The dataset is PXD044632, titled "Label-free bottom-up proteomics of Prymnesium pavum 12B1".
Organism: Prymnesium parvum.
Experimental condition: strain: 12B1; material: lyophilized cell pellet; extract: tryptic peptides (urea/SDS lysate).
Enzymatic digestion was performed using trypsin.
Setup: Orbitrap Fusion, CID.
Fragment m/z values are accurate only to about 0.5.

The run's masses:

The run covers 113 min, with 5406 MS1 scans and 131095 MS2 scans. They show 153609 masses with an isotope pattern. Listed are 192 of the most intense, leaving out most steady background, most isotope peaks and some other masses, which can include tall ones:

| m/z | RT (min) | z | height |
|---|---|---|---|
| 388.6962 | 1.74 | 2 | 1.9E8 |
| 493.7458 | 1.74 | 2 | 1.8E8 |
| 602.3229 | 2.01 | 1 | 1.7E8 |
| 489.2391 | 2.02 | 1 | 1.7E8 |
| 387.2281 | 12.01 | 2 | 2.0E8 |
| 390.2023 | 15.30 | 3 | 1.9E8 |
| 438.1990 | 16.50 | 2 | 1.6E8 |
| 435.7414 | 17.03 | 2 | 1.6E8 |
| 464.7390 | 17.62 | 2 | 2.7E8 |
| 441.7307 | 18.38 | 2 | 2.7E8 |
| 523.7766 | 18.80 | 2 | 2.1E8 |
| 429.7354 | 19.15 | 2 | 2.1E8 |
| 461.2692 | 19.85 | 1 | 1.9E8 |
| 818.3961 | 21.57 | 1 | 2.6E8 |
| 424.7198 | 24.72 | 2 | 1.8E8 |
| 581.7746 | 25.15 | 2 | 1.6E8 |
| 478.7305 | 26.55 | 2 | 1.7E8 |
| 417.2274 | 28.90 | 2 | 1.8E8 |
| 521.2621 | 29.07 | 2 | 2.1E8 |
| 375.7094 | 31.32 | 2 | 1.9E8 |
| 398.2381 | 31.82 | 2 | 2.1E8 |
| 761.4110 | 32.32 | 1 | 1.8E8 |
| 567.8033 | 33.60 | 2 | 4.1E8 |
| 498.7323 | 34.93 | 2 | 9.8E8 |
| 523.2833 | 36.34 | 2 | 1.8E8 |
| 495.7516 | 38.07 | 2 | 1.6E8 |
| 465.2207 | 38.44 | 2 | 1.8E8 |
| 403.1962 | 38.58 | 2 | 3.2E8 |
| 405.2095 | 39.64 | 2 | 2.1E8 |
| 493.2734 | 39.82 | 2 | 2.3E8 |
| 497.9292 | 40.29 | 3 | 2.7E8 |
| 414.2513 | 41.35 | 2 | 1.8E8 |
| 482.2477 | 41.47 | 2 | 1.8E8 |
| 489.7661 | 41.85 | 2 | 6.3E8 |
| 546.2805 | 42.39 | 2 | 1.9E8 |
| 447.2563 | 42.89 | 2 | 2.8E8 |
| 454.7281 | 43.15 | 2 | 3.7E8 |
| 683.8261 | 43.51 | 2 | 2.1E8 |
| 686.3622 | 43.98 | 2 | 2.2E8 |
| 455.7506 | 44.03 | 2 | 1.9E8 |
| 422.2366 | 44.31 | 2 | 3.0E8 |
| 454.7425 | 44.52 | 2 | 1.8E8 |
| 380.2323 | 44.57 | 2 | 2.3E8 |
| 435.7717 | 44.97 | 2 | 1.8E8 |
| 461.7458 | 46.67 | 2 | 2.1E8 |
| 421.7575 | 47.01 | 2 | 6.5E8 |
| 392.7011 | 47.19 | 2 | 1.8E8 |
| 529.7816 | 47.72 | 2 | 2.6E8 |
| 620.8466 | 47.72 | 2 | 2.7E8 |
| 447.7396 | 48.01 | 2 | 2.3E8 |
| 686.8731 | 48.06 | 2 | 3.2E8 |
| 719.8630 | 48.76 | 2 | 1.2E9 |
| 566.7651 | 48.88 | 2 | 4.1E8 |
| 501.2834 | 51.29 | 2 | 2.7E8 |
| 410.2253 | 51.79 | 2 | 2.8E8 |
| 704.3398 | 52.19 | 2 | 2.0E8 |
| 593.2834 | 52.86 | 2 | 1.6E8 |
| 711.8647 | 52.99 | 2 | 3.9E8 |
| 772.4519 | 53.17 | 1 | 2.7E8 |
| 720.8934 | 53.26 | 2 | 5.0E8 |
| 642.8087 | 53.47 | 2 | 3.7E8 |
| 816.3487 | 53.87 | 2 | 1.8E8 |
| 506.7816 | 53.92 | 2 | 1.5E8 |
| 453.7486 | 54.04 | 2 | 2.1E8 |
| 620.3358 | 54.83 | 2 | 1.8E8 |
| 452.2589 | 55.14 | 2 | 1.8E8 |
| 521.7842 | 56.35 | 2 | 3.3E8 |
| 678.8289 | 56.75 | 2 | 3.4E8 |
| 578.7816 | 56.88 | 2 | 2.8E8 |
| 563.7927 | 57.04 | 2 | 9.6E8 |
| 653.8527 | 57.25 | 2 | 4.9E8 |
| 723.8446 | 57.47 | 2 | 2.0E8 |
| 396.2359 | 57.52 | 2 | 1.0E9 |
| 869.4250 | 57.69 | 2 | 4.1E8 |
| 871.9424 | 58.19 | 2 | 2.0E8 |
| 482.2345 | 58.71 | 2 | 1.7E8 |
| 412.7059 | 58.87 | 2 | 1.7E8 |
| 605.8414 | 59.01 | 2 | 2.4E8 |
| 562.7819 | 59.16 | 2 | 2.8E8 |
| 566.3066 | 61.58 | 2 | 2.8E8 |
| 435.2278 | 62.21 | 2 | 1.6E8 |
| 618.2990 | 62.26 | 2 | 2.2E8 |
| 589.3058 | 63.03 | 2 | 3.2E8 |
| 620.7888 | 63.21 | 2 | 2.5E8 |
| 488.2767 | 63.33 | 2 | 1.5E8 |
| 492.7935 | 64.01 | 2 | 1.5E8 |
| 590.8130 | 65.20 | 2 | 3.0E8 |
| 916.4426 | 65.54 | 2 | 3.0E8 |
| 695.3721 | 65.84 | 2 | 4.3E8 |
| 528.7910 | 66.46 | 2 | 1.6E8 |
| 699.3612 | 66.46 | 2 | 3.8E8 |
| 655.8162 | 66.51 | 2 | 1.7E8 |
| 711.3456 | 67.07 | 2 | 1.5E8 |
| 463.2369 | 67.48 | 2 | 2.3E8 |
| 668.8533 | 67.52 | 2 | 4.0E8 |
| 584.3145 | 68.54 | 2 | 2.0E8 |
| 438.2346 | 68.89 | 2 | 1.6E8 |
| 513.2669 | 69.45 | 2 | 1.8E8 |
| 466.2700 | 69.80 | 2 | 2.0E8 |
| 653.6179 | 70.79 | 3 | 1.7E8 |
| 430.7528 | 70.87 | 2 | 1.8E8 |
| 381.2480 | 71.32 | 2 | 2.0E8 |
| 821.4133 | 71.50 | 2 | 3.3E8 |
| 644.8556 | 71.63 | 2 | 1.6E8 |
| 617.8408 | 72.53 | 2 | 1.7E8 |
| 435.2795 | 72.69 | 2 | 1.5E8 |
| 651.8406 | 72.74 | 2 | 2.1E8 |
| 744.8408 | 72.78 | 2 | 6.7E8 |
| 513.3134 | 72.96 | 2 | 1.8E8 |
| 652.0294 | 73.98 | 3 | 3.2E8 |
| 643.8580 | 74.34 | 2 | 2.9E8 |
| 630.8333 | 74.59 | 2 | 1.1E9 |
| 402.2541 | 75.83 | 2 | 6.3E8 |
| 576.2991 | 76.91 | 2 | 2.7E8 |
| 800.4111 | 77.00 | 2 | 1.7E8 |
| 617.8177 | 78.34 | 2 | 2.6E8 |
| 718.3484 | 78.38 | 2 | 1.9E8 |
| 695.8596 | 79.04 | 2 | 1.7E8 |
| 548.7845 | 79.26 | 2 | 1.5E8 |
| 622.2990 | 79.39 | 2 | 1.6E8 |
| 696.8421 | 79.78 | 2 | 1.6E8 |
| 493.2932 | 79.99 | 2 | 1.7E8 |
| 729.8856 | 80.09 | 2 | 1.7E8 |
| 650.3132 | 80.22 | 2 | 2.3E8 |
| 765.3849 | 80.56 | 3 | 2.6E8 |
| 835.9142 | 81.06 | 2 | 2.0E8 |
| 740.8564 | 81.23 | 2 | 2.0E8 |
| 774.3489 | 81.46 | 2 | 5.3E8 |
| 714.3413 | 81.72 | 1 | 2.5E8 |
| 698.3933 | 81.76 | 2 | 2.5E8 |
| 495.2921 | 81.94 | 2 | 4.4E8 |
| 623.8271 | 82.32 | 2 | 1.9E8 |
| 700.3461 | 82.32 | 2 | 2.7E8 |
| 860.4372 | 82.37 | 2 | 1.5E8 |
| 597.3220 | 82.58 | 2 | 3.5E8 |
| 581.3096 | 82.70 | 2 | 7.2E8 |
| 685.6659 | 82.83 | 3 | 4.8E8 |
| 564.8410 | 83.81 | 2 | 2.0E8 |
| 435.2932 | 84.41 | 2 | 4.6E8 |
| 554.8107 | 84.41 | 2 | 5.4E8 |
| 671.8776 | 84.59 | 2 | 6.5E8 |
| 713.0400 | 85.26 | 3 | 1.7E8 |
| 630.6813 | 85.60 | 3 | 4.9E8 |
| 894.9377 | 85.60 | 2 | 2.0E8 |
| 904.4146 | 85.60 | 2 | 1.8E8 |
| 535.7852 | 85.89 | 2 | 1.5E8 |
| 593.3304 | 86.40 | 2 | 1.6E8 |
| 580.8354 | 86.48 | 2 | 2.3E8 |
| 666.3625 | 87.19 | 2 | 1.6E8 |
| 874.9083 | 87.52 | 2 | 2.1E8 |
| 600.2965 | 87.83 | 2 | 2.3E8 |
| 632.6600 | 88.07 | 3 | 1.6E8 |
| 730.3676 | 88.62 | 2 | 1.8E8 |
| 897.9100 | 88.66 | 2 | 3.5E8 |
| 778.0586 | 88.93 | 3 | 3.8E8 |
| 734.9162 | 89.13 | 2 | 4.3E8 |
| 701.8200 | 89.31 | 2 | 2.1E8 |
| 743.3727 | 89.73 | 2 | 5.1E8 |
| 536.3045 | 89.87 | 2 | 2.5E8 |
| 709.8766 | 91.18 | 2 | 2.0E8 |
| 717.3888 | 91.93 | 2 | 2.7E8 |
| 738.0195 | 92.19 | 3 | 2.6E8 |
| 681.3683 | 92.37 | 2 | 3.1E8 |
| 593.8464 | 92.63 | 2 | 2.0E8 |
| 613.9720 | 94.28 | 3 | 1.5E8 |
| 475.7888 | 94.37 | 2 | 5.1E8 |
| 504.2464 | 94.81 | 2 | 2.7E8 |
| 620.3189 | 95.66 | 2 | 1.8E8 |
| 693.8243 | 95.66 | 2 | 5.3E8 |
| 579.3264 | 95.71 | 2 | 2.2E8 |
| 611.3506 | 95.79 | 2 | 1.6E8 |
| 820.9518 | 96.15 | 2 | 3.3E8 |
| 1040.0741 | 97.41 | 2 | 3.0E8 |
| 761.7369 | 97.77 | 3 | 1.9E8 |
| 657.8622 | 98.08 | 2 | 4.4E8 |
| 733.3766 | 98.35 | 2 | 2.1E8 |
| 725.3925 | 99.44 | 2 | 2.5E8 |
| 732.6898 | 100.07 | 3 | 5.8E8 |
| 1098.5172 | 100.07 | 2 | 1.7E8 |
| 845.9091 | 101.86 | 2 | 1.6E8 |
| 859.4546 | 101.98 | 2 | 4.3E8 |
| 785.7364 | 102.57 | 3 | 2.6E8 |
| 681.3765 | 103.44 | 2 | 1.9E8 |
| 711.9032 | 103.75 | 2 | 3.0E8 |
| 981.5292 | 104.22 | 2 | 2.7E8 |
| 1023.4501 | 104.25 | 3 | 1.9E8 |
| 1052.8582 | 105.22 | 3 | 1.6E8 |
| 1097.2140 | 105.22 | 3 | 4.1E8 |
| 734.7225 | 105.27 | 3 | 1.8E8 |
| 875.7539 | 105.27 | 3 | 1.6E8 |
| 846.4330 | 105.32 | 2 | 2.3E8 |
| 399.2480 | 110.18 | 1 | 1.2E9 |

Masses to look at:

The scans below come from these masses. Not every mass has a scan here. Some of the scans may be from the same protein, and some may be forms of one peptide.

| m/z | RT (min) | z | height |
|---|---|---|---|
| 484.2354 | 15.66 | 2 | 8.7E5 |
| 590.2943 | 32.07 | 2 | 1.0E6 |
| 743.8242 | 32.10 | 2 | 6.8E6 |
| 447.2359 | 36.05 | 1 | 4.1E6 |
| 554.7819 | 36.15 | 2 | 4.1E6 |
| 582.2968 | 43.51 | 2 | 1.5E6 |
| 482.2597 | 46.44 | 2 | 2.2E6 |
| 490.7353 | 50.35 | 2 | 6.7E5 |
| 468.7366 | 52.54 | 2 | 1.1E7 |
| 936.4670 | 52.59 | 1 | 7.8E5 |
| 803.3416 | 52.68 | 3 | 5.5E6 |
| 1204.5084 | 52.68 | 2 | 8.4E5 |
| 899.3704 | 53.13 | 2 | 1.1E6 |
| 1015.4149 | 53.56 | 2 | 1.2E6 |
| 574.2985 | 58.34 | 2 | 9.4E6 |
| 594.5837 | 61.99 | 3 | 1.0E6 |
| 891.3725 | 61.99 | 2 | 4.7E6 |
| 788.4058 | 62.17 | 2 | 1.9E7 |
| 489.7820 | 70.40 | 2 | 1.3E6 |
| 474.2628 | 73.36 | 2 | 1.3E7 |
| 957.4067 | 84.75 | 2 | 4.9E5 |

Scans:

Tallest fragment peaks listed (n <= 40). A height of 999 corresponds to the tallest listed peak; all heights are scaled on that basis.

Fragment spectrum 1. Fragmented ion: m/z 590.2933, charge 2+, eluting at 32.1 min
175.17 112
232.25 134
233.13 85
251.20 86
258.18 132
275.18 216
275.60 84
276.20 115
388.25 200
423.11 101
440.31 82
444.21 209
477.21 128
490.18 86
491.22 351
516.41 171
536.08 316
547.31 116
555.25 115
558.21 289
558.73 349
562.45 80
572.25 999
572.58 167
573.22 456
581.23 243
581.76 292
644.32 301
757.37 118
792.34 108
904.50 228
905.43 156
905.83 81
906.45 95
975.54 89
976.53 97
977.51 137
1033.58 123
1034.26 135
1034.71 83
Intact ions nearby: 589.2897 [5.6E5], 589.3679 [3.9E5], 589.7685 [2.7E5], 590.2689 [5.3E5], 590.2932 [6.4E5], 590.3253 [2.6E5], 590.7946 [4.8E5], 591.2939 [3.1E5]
Proposed peptides:
* M(ox)GAM(ox)IQQLQK [confident, 99%]
From: J domain-containing protein (AB1Y20_005805, A0AB34J317)
Explained peaks:
b5: 536.08
y5: 644.32
p-H2O++: 581.23
y7: 904.50
y2: 275.18
y3: 388.25
y4: 516.41
b3-H2O or y2-NH3: 258.18
b9: 1033.58
y6: 757.37
b7: 792.34
b4: 423.11
y8: 975.54

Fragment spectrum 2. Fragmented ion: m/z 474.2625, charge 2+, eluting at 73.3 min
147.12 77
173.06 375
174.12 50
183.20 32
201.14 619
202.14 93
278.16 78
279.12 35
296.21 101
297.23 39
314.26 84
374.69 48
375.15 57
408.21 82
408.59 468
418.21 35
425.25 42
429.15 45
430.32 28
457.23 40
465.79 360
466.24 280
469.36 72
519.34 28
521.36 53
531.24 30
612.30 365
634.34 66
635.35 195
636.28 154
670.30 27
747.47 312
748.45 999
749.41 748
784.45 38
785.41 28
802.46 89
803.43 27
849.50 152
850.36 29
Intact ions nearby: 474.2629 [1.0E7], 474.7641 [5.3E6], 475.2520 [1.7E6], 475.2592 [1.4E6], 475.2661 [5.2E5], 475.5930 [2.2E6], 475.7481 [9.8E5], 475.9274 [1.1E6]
Proposed peptides:
* VTLDQIMK [confident, 99%]
From: J domain-containing protein (AB1Y20_005805, A0AB34J317)
Explained peaks:
b2: 201.14
a2: 173.06
y6: 747.47
p-NH3++: 466.24
b3-H2O: 296.21
b3: 314.26
y2: 278.16
y1: 147.12
y5: 634.34
b4: 429.15
b7-NH3: 784.45
b2-H2O: 183.20
y4: 519.34
b6: 670.30

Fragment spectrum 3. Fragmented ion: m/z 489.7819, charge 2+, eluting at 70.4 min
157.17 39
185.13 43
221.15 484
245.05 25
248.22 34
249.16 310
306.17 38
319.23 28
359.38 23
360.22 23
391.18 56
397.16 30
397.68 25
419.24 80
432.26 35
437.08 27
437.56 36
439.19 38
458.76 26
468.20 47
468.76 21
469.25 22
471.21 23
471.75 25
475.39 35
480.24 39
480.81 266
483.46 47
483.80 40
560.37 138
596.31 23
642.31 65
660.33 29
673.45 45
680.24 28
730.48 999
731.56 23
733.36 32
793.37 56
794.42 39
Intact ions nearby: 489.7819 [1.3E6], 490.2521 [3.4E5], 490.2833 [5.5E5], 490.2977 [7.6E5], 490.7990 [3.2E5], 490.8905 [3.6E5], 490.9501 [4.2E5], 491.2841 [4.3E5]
Proposed peptides:
* TFGIQLATK [confident, 99%]
From: Uncharacterized protein (AB1Y20_002176, A0AB34JA86)
Explained peaks:
y7: 730.48
a2: 221.15
b2: 249.16
p-H2O++: 480.81
y5: 560.37
b4: 419.24
b6-H2O: 642.31
y6: 673.45
b3: 306.17
y4: 432.26
y2: 248.22
b6: 660.33
y3: 319.23

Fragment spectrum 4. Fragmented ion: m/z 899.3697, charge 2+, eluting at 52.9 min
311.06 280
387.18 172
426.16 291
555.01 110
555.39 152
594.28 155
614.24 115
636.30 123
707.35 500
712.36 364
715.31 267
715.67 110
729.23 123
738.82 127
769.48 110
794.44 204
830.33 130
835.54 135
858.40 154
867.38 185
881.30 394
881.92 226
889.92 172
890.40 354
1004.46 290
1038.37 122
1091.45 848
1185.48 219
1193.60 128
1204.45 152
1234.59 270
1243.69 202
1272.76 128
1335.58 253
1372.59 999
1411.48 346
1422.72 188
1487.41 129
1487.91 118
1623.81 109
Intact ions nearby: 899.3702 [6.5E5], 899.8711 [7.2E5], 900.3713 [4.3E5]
Proposed peptides:
* M(ox)YDPALSSSDC(cam)PAPDR [confident, 99%]
From: Uncharacterized protein (AB1Y20_002388, A0AB34J8X6)
Explained peaks:
y13: 1372.59
y10: 1091.45
b6: 707.35
b8: 881.30
p-H2O++: 890.40
b13: 1411.48
b3: 426.16
y9: 1004.46
b2: 311.06
y6: 715.31
b7: 794.44
y3: 387.18
b5: 594.28
y5: 555.39
y11: 1204.45
y7: 830.33

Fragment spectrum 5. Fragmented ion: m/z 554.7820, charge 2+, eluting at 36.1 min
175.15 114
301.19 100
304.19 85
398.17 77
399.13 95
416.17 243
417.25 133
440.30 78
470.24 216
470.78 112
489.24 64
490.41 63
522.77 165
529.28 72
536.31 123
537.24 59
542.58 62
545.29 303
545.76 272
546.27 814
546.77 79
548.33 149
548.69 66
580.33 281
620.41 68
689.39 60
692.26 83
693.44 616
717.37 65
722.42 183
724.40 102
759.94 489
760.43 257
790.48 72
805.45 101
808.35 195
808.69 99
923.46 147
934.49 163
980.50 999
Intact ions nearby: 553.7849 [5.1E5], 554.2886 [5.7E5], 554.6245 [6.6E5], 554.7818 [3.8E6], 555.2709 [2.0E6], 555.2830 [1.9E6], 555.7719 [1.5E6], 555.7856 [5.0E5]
Proposed peptides:
* KGDDLYIER [confident, 99%]
From: J domain-containing protein (AB1Y20_005805, A0AB34J317)
Explained peaks:
y8: 980.50
p-H2O++: 546.27
y5: 693.44
y4: 580.33
b4: 416.17
y6: 808.35
b8: 934.49
y7: 923.46
y3: 417.25
y1: 175.15
b7: 805.45
b3: 301.19
y2: 304.19
b6: 692.26
b4-H2O: 398.17
b5: 529.28
y6-H2O: 790.48

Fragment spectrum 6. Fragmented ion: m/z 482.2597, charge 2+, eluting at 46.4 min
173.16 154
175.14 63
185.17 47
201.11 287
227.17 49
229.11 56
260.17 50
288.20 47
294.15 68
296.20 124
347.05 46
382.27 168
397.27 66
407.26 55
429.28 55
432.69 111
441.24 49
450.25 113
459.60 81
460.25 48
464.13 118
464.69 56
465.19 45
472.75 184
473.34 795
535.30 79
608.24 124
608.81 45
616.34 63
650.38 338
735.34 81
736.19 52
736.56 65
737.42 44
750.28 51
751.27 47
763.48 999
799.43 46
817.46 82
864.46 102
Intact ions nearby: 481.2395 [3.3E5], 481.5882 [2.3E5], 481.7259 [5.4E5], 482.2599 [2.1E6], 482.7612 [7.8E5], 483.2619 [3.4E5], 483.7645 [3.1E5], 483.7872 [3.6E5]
Compared with scan 2, the neutral mass is about 15.99 Da heavier. Recurring here: scan 2's b2 and b4. Moved by the same mass: that scan's y2 to 294.15, y4 to 535.30, y5 to 650.38, y6 to 763.48.
Proposed peptides:
* VTLDQIM(ox)K [confident, 99%]
From: J domain-containing protein (AB1Y20_005805, A0AB34J317)
Explained peaks:
y6: 763.48
p-H2O++: 473.34
y5: 650.38
b2: 201.11
y6++: 382.27
a2: 173.16
b3-H2O: 296.20
y7++: 432.69
y7: 864.46
b7: 817.46
y4: 535.30
y2: 294.15
y3: 407.26
b4: 429.28
b7-H2O: 799.43

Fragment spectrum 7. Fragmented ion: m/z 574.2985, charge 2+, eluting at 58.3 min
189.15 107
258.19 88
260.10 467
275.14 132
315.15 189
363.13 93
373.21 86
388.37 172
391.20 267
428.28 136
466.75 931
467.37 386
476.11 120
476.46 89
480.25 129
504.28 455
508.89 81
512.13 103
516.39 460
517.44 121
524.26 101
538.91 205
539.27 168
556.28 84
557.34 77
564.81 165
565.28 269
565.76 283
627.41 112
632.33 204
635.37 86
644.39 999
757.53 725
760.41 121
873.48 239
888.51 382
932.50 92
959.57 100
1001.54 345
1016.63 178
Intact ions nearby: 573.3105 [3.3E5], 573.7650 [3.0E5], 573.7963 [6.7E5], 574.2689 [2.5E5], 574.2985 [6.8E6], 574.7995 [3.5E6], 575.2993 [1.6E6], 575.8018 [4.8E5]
Against scan 1, the neutral mass is about 31.99 Da lighter. Recurring here: that scan's y2, y3, y4, y5 and y6. Moved by the same mass: that scan's b4 to 391.20, b5 to 504.28, b7 to 760.41, b9 to 1001.54.
Proposed peptides:
* MGAMIQQLQK [confident, 99%]
From: J domain-containing protein (AB1Y20_005805, A0AB34J317)
Explained peaks:
y5: 644.39
y6: 757.53
b3: 260.10
y4: 516.39
b5: 504.28
y7: 888.51
b9: 1001.54
p-H2O++: 565.28
b4: 391.20
b8: 873.48
b6: 632.33
y9: 1016.63
y3: 388.37
y2: 275.14
y8++: 480.25
y4 M+1: 517.44
b7: 760.41
y5-NH3: 627.41
b2: 189.15
y8: 959.57
a4: 363.13
y2-NH3: 258.19
b4-H2O: 373.21
y9++: 508.89

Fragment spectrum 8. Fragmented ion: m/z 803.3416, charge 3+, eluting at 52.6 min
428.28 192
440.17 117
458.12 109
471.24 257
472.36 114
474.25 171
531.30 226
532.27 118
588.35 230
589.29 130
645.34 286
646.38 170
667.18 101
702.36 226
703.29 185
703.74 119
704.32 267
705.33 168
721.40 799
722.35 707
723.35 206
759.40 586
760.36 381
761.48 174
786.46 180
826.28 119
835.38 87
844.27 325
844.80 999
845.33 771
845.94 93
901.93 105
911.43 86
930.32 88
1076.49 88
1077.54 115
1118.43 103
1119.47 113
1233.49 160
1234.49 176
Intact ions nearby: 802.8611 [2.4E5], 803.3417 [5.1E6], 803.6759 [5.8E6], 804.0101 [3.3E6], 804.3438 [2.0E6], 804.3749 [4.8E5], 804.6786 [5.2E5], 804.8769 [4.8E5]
Proposed peptides:
* SYKDNLPEEVDDDEGGGGGGGGQR [confident, 99%]
From: J domain-containing protein (AB1Y20_005805, A0AB34J317)
Explained peaks:
b6: 721.40
b15-NH3++ or b15-H2O++: 845.33
y10: 759.40
y18++: 844.27
y8: 645.34
b6-NH3: 704.32
y7: 588.35
y6: 531.30
y9: 702.36
y5: 474.25
y14: 1233.49
b12++: 703.74
b17-H2O++: 901.93
y13: 1118.43
y15++: 667.18
b9: 1076.49
y18-H2O++: 835.38

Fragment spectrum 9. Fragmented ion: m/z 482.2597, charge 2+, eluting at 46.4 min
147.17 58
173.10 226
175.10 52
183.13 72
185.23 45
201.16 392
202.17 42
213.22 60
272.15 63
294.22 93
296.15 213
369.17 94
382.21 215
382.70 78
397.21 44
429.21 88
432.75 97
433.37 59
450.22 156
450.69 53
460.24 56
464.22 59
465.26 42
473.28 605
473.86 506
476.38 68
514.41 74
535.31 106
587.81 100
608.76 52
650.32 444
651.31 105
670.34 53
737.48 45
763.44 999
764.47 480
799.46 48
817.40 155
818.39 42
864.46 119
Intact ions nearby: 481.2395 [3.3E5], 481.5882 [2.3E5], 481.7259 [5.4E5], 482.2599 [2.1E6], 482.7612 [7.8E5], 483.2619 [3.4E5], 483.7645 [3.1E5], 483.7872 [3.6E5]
The same precursor as scan 6 and at about the same time. Shared peaks include scan 6's b7, y2, y4, y5, y6, y6++, y7 and y7++.
Proposed peptides:
* VTLDQIM(ox)K [confident, 99%]
From: J domain-containing protein (AB1Y20_005805, A0AB34J317)
Explained peaks:
y6: 763.44
p-H2O++: 473.28
y6 M+1: 764.47
y5: 650.32
b2: 201.16
a2: 173.10
y6++: 382.21
b3-H2O: 296.15
b7: 817.40
y7: 864.46
y4: 535.31
y5 M+1: 651.31
y7++: 432.75
y2: 294.22
b4: 429.21
b2-H2O: 183.13
y1: 147.17
b6: 670.34
b7-H2O: 799.46
b7 M+1: 818.39

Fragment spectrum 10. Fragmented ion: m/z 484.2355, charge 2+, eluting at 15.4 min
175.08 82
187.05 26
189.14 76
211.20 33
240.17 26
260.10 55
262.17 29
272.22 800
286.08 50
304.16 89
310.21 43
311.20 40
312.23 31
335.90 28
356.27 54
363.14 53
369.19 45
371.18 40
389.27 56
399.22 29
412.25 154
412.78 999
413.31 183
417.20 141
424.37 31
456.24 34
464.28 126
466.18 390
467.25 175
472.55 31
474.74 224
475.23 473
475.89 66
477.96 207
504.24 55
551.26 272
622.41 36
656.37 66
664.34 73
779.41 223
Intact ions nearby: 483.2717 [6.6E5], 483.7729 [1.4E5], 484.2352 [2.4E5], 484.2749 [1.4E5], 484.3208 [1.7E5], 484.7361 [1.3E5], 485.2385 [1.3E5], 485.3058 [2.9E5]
Proposed peptides:
* STDLSTTSR [confident, 99%]
From: Uncharacterized protein (AB1Y20_002388, A0AB34J8X6)
Explained peaks:
p-H2O++: 475.23
y5: 551.26
y7: 779.41
b4: 417.20
y4: 464.28
b3: 304.16
y1: 175.08
b2: 189.14
y6: 664.34
b5: 504.24
y3: 363.14
b3-H2O: 286.08
y2: 262.17
b4-H2O: 399.22

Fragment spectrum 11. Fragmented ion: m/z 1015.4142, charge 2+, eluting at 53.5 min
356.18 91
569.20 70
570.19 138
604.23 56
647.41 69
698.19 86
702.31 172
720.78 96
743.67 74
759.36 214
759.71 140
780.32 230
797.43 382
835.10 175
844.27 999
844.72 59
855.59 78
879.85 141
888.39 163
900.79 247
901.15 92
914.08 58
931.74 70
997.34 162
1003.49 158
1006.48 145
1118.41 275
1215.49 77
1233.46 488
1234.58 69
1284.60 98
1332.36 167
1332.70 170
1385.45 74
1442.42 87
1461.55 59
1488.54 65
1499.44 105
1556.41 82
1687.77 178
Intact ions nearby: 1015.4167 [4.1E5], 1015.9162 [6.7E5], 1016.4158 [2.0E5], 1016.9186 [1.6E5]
Relative to scan 8, this peptide measures about 378.19 Da lighter. Recurring here: scan 8's y9, y10, y13, y14 and y18++. Moved by the same mass: scan 8's b9 to 698.19 (b6 here).
Proposed peptides:
* DNLPEEVDDDEGGGGGGGGQR [confident, 99%]
From: J domain-containing protein (AB1Y20_005805, A0AB34J317)
Explained peaks:
y18++: 844.27
y14: 1233.46
b7: 797.43
y13: 1118.41
y19++: 900.79
b7-NH3: 780.32
y10: 759.36
y18: 1687.77
y9: 702.31
y15: 1332.70
y11: 888.39
y12: 1003.49
p-H2O++: 1006.48
y7-H2O: 570.19
b15: 1499.44
b14: 1442.42
b6: 698.19
b16: 1556.41
y14-H2O: 1215.49
b13: 1385.45
b5: 569.20
y14 M+1: 1234.58
y16: 1461.55

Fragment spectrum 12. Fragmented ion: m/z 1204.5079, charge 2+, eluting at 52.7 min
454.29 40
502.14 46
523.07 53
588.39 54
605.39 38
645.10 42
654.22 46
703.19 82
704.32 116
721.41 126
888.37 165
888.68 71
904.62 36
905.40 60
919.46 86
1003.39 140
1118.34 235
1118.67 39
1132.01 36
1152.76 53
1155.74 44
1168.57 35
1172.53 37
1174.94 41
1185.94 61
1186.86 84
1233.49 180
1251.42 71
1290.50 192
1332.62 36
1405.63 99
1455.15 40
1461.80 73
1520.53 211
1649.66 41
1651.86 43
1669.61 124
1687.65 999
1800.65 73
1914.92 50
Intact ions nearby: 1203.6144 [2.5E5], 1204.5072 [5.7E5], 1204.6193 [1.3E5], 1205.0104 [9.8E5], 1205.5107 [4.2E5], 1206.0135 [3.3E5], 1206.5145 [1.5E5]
The same neutral mass as scan 8, in a different charge state and at about the same time. Recurring here: scan 8's b6, y7, y8, y13 and y14.
Proposed peptides:
* SYKDNLPEEVDDDEGGGGGGGGQR [confident, 99%]
From: J domain-containing protein (AB1Y20_005805, A0AB34J317)
Explained peaks:
y18: 1687.65
y13: 1118.34
b13: 1520.53
b11: 1290.50
y14: 1233.49
y11: 888.37
y12: 1003.39
b6: 721.41
y18-H2O: 1669.61
b6-NH3: 704.32
b12: 1405.63
a8: 919.46
b6-H2O or b12++: 703.19
y16: 1461.80
y19: 1800.65
y7: 588.39
y20: 1914.92
y12++: 502.14
y8: 645.10
b14: 1649.66
y15: 1332.62

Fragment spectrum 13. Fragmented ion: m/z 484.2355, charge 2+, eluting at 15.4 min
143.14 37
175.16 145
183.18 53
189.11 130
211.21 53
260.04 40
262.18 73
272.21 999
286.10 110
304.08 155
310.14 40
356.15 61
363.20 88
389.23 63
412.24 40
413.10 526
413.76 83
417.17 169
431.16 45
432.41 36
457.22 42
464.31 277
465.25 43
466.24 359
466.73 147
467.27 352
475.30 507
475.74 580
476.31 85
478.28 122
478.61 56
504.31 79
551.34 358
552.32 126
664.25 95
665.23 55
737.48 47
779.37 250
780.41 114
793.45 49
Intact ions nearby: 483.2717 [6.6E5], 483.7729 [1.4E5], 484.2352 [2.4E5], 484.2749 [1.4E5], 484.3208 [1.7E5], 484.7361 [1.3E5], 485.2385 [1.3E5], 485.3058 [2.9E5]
Same precursor as scan 10 and at about the same time. Shared peaks include scan 10's b5, y1, y2, y3, y4, y5, y6 and y7.
Proposed peptides:
* STDLSTTSR [confident, 99%]
From: Uncharacterized protein (AB1Y20_002388, A0AB34J8X6)
Explained peaks:
p-H2O++: 475.30
y5: 551.34
y4: 464.31
y7: 779.37
b4: 417.17
b3: 304.08
y1: 175.16
b2: 189.11
y5 M+1: 552.32
y7 M+1: 780.41
b3-H2O: 286.10
y6: 664.25
y3: 363.20
b5: 504.31
y2: 262.18
a4: 389.23
b8: 793.45
y4 M+1: 465.25

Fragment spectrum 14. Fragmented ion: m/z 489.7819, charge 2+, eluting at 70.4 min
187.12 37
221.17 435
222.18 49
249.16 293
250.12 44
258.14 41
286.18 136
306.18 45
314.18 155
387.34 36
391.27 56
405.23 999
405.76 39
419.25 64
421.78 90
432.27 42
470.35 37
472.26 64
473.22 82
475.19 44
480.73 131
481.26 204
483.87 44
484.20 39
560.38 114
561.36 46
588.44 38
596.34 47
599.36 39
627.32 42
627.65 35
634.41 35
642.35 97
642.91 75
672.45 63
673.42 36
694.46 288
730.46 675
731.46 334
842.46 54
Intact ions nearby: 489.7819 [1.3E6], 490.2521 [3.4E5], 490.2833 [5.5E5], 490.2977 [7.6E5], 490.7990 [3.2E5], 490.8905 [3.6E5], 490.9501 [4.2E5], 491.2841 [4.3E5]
Same precursor as scan 3 and at about the same time. Recurring here: that scan's b2, b3, b4, y4, y5 and y7.
Proposed peptides:
* TFGIQLATK [confident, 99%]
From: Uncharacterized protein (AB1Y20_002176, A0AB34JA86)
Explained peaks:
y7: 730.46
a2: 221.17
b2: 249.16
p-H2O++: 480.73
y5: 560.38
b6-H2O: 642.35
b4: 419.25
a4: 391.27
y5 M+1: 561.36
b3: 306.18
y4: 432.27

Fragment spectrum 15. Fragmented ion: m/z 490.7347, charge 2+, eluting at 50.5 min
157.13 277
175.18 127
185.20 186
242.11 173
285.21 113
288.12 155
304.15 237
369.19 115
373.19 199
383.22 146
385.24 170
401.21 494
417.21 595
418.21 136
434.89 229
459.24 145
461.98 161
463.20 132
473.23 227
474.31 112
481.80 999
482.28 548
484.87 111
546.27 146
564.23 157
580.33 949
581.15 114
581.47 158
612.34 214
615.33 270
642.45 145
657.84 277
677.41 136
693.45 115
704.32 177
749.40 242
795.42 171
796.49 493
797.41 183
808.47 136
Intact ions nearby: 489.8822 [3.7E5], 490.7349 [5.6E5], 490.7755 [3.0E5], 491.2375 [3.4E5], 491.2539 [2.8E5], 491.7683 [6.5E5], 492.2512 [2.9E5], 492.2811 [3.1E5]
Compared with scan 5, the neutral mass is about 128.09 Da lighter. Shared peaks include scan 5's y1, y2, y3, y4, y5 and y6. Moved by the same mass: that scan's b4 to 288.12 (b3 here), b5 to 401.21 (b4 here), b6 to 564.23 (b5 here), b7 to 677.41 (b6 here).
Proposed peptides:
* GDDLYIER [confident, 99%]
From: J domain-containing protein (AB1Y20_005805, A0AB34J317)
Explained peaks:
p-H2O++: 481.80
y4: 580.33
y3: 417.21
b4: 401.21
y1-H2O: 157.13
y2: 304.15
a4: 373.19
b5: 564.23
b3: 288.12
b4-H2O: 383.22
b5-H2O: 546.27
y6: 808.47
b6: 677.41
y3 M+1: 418.21
y1: 175.18
y5: 693.45
y4 M+1: 581.15

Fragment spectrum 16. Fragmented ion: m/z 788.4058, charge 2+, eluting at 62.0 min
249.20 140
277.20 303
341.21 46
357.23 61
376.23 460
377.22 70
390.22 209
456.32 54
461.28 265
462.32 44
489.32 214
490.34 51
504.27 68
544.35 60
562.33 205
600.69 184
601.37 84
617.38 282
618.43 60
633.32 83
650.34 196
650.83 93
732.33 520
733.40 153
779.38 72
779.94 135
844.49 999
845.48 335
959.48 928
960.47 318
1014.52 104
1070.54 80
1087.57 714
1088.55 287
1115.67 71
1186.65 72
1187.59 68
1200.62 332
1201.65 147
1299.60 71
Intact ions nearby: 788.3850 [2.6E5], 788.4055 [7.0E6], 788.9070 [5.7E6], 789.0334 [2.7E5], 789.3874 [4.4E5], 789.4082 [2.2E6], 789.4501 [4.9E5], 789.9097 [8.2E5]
Proposed peptides:
* LYVIQDPNATASQR [confident, 99%]
From: J domain-containing protein (AB1Y20_005805, A0AB34J317)
Explained peaks:
y8: 844.49
y9: 959.48
y10: 1087.57
b6: 732.33
b3: 376.23
y8 M+1: 845.48
y11: 1200.62
y9 M+1: 960.47
b2: 277.20
y10 M+1: 1088.55
b5: 617.38
y4: 461.28
b4: 489.32
y3: 390.22
y5: 562.33
y12++: 650.34
y11++: 600.69
b6 M+1: 733.40
y11 M+1: 1201.65
a2: 249.20
b9: 1014.52
y6: 633.32
y10-NH3: 1070.54
b11: 1186.65
p-H2O++: 779.38
y12: 1299.60
b10: 1115.67
b3 M+1: 377.22
b11 M+1: 1187.59
b5 M+1: 618.43
b4 M+1: 490.34
y4 M+1: 462.32

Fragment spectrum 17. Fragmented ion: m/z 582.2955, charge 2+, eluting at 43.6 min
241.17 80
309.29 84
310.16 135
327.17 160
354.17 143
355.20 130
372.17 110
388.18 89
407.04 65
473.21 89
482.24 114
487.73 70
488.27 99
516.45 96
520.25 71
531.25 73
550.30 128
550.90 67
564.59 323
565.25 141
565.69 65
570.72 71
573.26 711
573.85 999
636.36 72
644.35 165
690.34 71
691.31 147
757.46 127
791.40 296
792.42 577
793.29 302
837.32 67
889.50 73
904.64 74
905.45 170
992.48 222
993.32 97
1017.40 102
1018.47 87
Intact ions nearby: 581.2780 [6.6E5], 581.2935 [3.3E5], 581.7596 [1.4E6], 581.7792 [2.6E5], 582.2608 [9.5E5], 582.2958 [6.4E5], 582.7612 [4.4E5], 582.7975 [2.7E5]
Relative to scan 1, the neutral mass is about 16.00 Da lighter. Recurring here: scan 1's y3, y4, y5, y6 and y7. Shifted by that mass: scan 1's b4 to 407.04, b5 to 520.25, b9 to 1017.40.
Proposed peptides:
* MGAM(ox)IQQLQK [fairly confident, 95%]
From: J domain-containing protein (AB1Y20_005805, A0AB34J317)
Explained peaks:
p-H2O++: 573.26
y5: 644.35
y6: 757.46
b9: 1017.40
y8++: 488.27
y4: 516.45
y3: 388.18
y7: 904.64
b8: 889.50
b5: 520.25
b4: 407.04

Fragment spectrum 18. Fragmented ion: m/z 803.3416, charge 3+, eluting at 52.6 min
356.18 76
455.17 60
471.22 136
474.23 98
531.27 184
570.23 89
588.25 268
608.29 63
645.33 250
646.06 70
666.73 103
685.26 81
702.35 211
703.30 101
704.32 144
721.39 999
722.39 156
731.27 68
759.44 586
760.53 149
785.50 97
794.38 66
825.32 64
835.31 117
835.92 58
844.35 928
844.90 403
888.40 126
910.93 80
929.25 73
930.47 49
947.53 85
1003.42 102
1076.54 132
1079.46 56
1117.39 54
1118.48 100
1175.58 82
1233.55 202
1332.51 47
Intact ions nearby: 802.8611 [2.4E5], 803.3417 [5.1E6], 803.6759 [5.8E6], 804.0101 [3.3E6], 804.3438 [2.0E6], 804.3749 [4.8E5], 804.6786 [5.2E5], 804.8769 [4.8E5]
Same precursor as scan 8 and at about the same time. The peaks in common include that scan's y7, y8, y9, y10, y13, y14, y15++ and y18++.
Proposed peptides:
* SYKDNLPEEVDDDEGGGGGGGGQR [confident, 99%]
From: J domain-containing protein (AB1Y20_005805, A0AB34J317)
Explained peaks:
b6: 721.39
y18++: 844.35
y10: 759.44
y7: 588.25
y8: 645.33
y9: 702.35
y14: 1233.55
y6: 531.27
b6 M+1: 722.39
y10 M+1: 760.53
b6-NH3: 704.32
b9: 1076.54
y11: 888.40
y15++: 666.73
y12: 1003.42
y13: 1118.48
y5: 474.23
y7-H2O: 570.23
b8: 947.53
b10: 1175.58
y9-NH3: 685.26
b17++: 910.93
b11++: 646.06
y16++: 731.27
b14++: 825.32
b5: 608.29
y22++: 1079.46
b23++: 1117.39
y15: 1332.51

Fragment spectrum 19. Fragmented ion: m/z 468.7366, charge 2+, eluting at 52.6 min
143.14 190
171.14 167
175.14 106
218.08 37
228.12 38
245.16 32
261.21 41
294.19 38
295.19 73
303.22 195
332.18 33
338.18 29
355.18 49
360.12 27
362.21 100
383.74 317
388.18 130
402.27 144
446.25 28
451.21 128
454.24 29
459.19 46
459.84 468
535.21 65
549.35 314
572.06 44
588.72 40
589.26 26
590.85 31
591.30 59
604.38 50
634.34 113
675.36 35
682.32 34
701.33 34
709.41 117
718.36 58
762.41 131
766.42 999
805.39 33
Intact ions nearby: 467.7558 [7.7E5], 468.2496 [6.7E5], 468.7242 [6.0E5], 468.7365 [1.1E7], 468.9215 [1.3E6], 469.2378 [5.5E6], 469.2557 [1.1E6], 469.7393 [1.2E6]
Proposed peptides:
* GIGC(cam)FVQR [confident, 99%]
From: J domain-containing protein (AB1Y20_005805, A0AB34J317)
Explained peaks:
y6: 766.42
p-H2O++: 459.84
y6++: 383.74
y4: 549.35
y2: 303.22
a2: 143.14
b2: 171.14
y3: 402.27
b7: 762.41
b4: 388.18
y5: 709.41
b6: 634.34
y1: 175.14
b5: 535.21
y5++: 355.18
b3: 228.12

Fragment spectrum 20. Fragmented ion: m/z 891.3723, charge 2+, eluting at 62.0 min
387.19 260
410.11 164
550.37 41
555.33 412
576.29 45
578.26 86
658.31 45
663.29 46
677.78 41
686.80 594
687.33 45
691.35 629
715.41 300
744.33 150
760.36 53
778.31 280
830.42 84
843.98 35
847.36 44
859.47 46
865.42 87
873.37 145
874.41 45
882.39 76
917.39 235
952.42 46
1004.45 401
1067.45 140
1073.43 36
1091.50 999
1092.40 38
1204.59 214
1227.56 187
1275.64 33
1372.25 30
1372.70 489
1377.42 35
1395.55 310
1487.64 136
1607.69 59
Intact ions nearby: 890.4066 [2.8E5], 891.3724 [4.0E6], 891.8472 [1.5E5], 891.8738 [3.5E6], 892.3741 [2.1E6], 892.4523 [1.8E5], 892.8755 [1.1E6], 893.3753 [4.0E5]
Compared with scan 4, this peptide measures about 15.99 Da lighter. Shared peaks include that scan's y3, y5, y6, y7, y9, y10, y11 and y13. Shifted by that mass: that scan's b3 to 410.11, b5 to 578.26, b6 to 691.35, b7 to 778.31, b8 to 865.42.
Proposed peptides:
* MYDPALSSSDC(cam)PAPDR [confident, 99%]
From: Uncharacterized protein (AB1Y20_002388, A0AB34J8X6)
Explained peaks:
y10: 1091.50
b6: 691.35
y13++: 686.80
y13: 1372.70
y5: 555.33
y9: 1004.45
b13: 1395.55
y6: 715.41
b7: 778.31
y3: 387.19
y8: 917.39
y11: 1204.59
b11: 1227.56
b3: 410.11
y14++: 744.33
b10: 1067.45
y14: 1487.64
b8: 865.42
b5: 578.26
y7: 830.42
p-H2O++: 882.39
b15: 1607.69
b7-H2O: 760.36
b9: 952.42
a6: 663.29
b8-H2O: 847.36
a5: 550.37
y13-H2O++: 677.78
y10 M+1: 1092.40
y10-H2O: 1073.43
y12: 1275.64

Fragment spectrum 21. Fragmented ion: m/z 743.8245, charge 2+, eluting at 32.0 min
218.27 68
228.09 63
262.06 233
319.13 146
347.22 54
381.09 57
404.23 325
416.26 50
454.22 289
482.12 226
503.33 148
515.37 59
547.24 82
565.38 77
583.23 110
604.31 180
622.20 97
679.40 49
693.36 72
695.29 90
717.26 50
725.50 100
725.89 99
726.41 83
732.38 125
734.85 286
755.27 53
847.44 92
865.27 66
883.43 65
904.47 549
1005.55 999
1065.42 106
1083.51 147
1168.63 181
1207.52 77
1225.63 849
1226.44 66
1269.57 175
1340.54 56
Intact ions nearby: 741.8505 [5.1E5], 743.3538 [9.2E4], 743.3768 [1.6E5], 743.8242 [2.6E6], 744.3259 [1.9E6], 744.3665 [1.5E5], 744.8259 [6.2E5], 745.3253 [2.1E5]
Proposed peptides:
* TC(cam)GYTGDQTVGEAK [confident, 99%]
From: Uncharacterized protein (AB1Y20_002388, A0AB34J8X6)
Explained peaks:
y10: 1005.55
y12: 1225.63
y9: 904.47
y4: 404.23
a4: 454.22
p-H2O++: 734.85
b2: 262.06
b4: 482.12
y11: 1168.63
y6: 604.31
b12: 1269.57
y5: 503.33
b10: 1083.51
b3: 319.13
y7: 732.38
b5: 583.23
b10-H2O: 1065.42
b6-H2O: 622.20
y8: 847.44
y12-H2O: 1207.52
b5-H2O: 565.38
y13++: 693.36
y2: 218.27
b8-H2O: 865.27
y12 M+1: 1226.44
b8: 883.43
b13: 1340.54
y3: 347.22
b7: 755.27

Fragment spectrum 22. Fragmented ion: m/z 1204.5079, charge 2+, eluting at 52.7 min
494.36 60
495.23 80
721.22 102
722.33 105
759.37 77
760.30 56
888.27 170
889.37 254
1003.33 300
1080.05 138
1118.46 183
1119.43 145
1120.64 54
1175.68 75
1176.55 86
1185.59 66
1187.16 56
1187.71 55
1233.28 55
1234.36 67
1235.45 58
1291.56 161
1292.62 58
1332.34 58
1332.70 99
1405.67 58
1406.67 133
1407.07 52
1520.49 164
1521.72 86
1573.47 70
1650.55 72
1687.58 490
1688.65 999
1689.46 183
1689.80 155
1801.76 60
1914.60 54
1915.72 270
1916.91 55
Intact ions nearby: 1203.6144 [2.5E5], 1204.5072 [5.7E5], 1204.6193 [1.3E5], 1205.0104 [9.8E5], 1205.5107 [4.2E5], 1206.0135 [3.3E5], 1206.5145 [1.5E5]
Same precursor as scan 12 and at about the same time. Shared peaks include that scan's b13, y11, y12, y13, y14, y15, y18 and y20.
Proposed peptides:
* SYKDNLPEEVDDDEGGGGGGGGQR [fairly confident, 90%]
From: J domain-containing protein (AB1Y20_005805, A0AB34J317)
Explained peaks:
b15-H2O: 1688.65
y18: 1687.58
y12: 1003.33
b15-H2O M+1: 1689.46
y13: 1118.46
y11: 888.27
b13: 1520.49
y13 M+1: 1119.43
y16-H2O++: 722.33
b6: 721.22
y15: 1332.70
y10: 759.37
b10: 1175.68
y17-NH3: 1573.47
b4: 494.36
b12: 1405.67
y14: 1233.28
y20: 1914.60

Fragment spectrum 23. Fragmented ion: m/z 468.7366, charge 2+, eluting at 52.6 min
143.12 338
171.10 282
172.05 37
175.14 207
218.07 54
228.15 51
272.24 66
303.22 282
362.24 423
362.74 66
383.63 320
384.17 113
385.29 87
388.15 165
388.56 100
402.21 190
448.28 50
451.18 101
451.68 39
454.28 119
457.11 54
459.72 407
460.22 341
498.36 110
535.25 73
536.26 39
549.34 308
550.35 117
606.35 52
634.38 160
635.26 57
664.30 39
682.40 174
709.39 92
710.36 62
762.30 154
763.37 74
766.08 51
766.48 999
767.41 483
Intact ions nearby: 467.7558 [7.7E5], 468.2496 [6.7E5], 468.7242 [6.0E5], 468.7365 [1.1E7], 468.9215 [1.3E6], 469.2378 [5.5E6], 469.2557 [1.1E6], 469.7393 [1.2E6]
The same precursor as scan 19 and at about the same time. The peaks in common include that scan's b7, y1, y2, y3, y4, y5, y6 and y6++.
Proposed peptides:
* GIGC(cam)FVQR [confident, 99%]
From: J domain-containing protein (AB1Y20_005805, A0AB34J317)
Explained peaks:
y6: 766.48
y6 M+1: 767.41
p-H2O++: 459.72
a2: 143.12
y6++: 383.63
y4: 549.34
b2: 171.10
y2: 303.22
y1: 175.14
y3: 402.21
b4: 388.15
b6: 634.38
b7: 762.30
y4 M+1: 550.35
y5: 709.39
b7 M+1: 763.37
b5: 535.25
b6 M+1: 635.26
a6: 606.35
b3: 228.15

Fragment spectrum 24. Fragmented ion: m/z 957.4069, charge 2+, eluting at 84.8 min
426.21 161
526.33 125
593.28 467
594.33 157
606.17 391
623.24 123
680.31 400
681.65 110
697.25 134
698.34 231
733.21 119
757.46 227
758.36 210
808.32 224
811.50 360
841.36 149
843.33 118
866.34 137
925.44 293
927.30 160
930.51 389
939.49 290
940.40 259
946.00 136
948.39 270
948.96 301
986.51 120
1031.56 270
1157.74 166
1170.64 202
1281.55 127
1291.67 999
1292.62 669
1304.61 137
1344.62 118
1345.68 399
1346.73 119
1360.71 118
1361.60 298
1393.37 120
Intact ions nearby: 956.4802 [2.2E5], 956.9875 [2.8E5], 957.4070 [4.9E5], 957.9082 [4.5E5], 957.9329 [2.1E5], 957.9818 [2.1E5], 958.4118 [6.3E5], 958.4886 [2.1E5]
Proposed peptides:
* GYANGC(cam)PYTSYSPYWK [fairly confident, 90%]
From: Uncharacterized protein (AB1Y20_002388, A0AB34J8X6)
Explained peaks:
y10: 1291.67
y10 M+1: 1292.62
y4: 593.28
y5: 680.31
b6-NH3: 606.17
y7: 930.51
y8: 1031.56
p-H2O++: 948.39
y4 M+1: 594.33
b8-NH3: 866.34
b12-NH3: 1304.61
b6: 623.24
y6: 843.33

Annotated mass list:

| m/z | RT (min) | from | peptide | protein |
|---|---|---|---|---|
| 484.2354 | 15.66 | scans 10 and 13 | STDLSTTSR | Uncharacterized protein (A0AB34J8X6) |
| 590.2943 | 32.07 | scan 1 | M(ox)GAM(ox)IQQLQK | J domain-containing protein (A0AB34J317) |
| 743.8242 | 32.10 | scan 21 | TC(cam)GYTGDQTVGEAK | Uncharacterized protein (A0AB34J8X6) |
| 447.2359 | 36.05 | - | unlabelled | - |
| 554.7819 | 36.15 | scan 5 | KGDDLYIER | J domain-containing protein (A0AB34J317) |
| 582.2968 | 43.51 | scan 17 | MGAM(ox)IQQLQK | J domain-containing protein (A0AB34J317) |
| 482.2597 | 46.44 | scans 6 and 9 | VTLDQIM(ox)K | J domain-containing protein (A0AB34J317) |
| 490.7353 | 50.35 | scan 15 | GDDLYIER | J domain-containing protein (A0AB34J317) |
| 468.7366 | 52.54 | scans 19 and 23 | GIGC(cam)FVQR | J domain-containing protein (A0AB34J317) |
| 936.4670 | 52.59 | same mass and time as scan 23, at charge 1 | GIGC(cam)FVQR | J domain-containing protein (A0AB34J317) |
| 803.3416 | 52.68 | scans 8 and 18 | SYKDNLPEEVDDDEGGGGGGGGQR | J domain-containing protein (A0AB34J317) |
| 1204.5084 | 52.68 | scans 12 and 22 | SYKDNLPEEVDDDEGGGGGGGGQR | J domain-containing protein (A0AB34J317) |
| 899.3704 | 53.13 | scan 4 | M(ox)YDPALSSSDC(cam)PAPDR | Uncharacterized protein (A0AB34J8X6) |
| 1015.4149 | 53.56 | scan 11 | DNLPEEVDDDEGGGGGGGGQR | J domain-containing protein (A0AB34J317) |
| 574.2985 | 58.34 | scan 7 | MGAMIQQLQK | J domain-containing protein (A0AB34J317) |
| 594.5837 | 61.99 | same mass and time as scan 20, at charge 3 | MYDPALSSSDC(cam)PAPDR | Uncharacterized protein (A0AB34J8X6) |
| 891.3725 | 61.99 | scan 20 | MYDPALSSSDC(cam)PAPDR | Uncharacterized protein (A0AB34J8X6) |
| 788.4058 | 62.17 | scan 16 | LYVIQDPNATASQR | J domain-containing protein (A0AB34J317) |
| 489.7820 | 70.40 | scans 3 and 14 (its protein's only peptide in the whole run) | TFGIQLATK | Uncharacterized protein (A0AB34JA86) (rests on one peptide) |
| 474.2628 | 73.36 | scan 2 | VTLDQIMK | J domain-containing protein (A0AB34J317) |
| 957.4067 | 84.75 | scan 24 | GYANGC(cam)PYTSYSPYWK | Uncharacterized protein (A0AB34J8X6) |

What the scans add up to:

- Scans 1, 2, 5, 6, 7, 8, 9, 11, 12, 15, 16, 17, 18, 19, 22 and 23: 8 peptides of J domain-containing protein (AB1Y20_005805, A0AB34J317). These scans cover residues 170-177, 214-223, 290-298, 386-393, 419-432 and 507-530 of its 536 residues.
- Scans 4, 10, 13, 20, 21 and 24: 4 peptides of Uncharacterized protein (AB1Y20_002388, A0AB34J8X6). These scans cover residues 231-246, 404-417, 1770-1778 and 1904-1919 of its 2386 residues.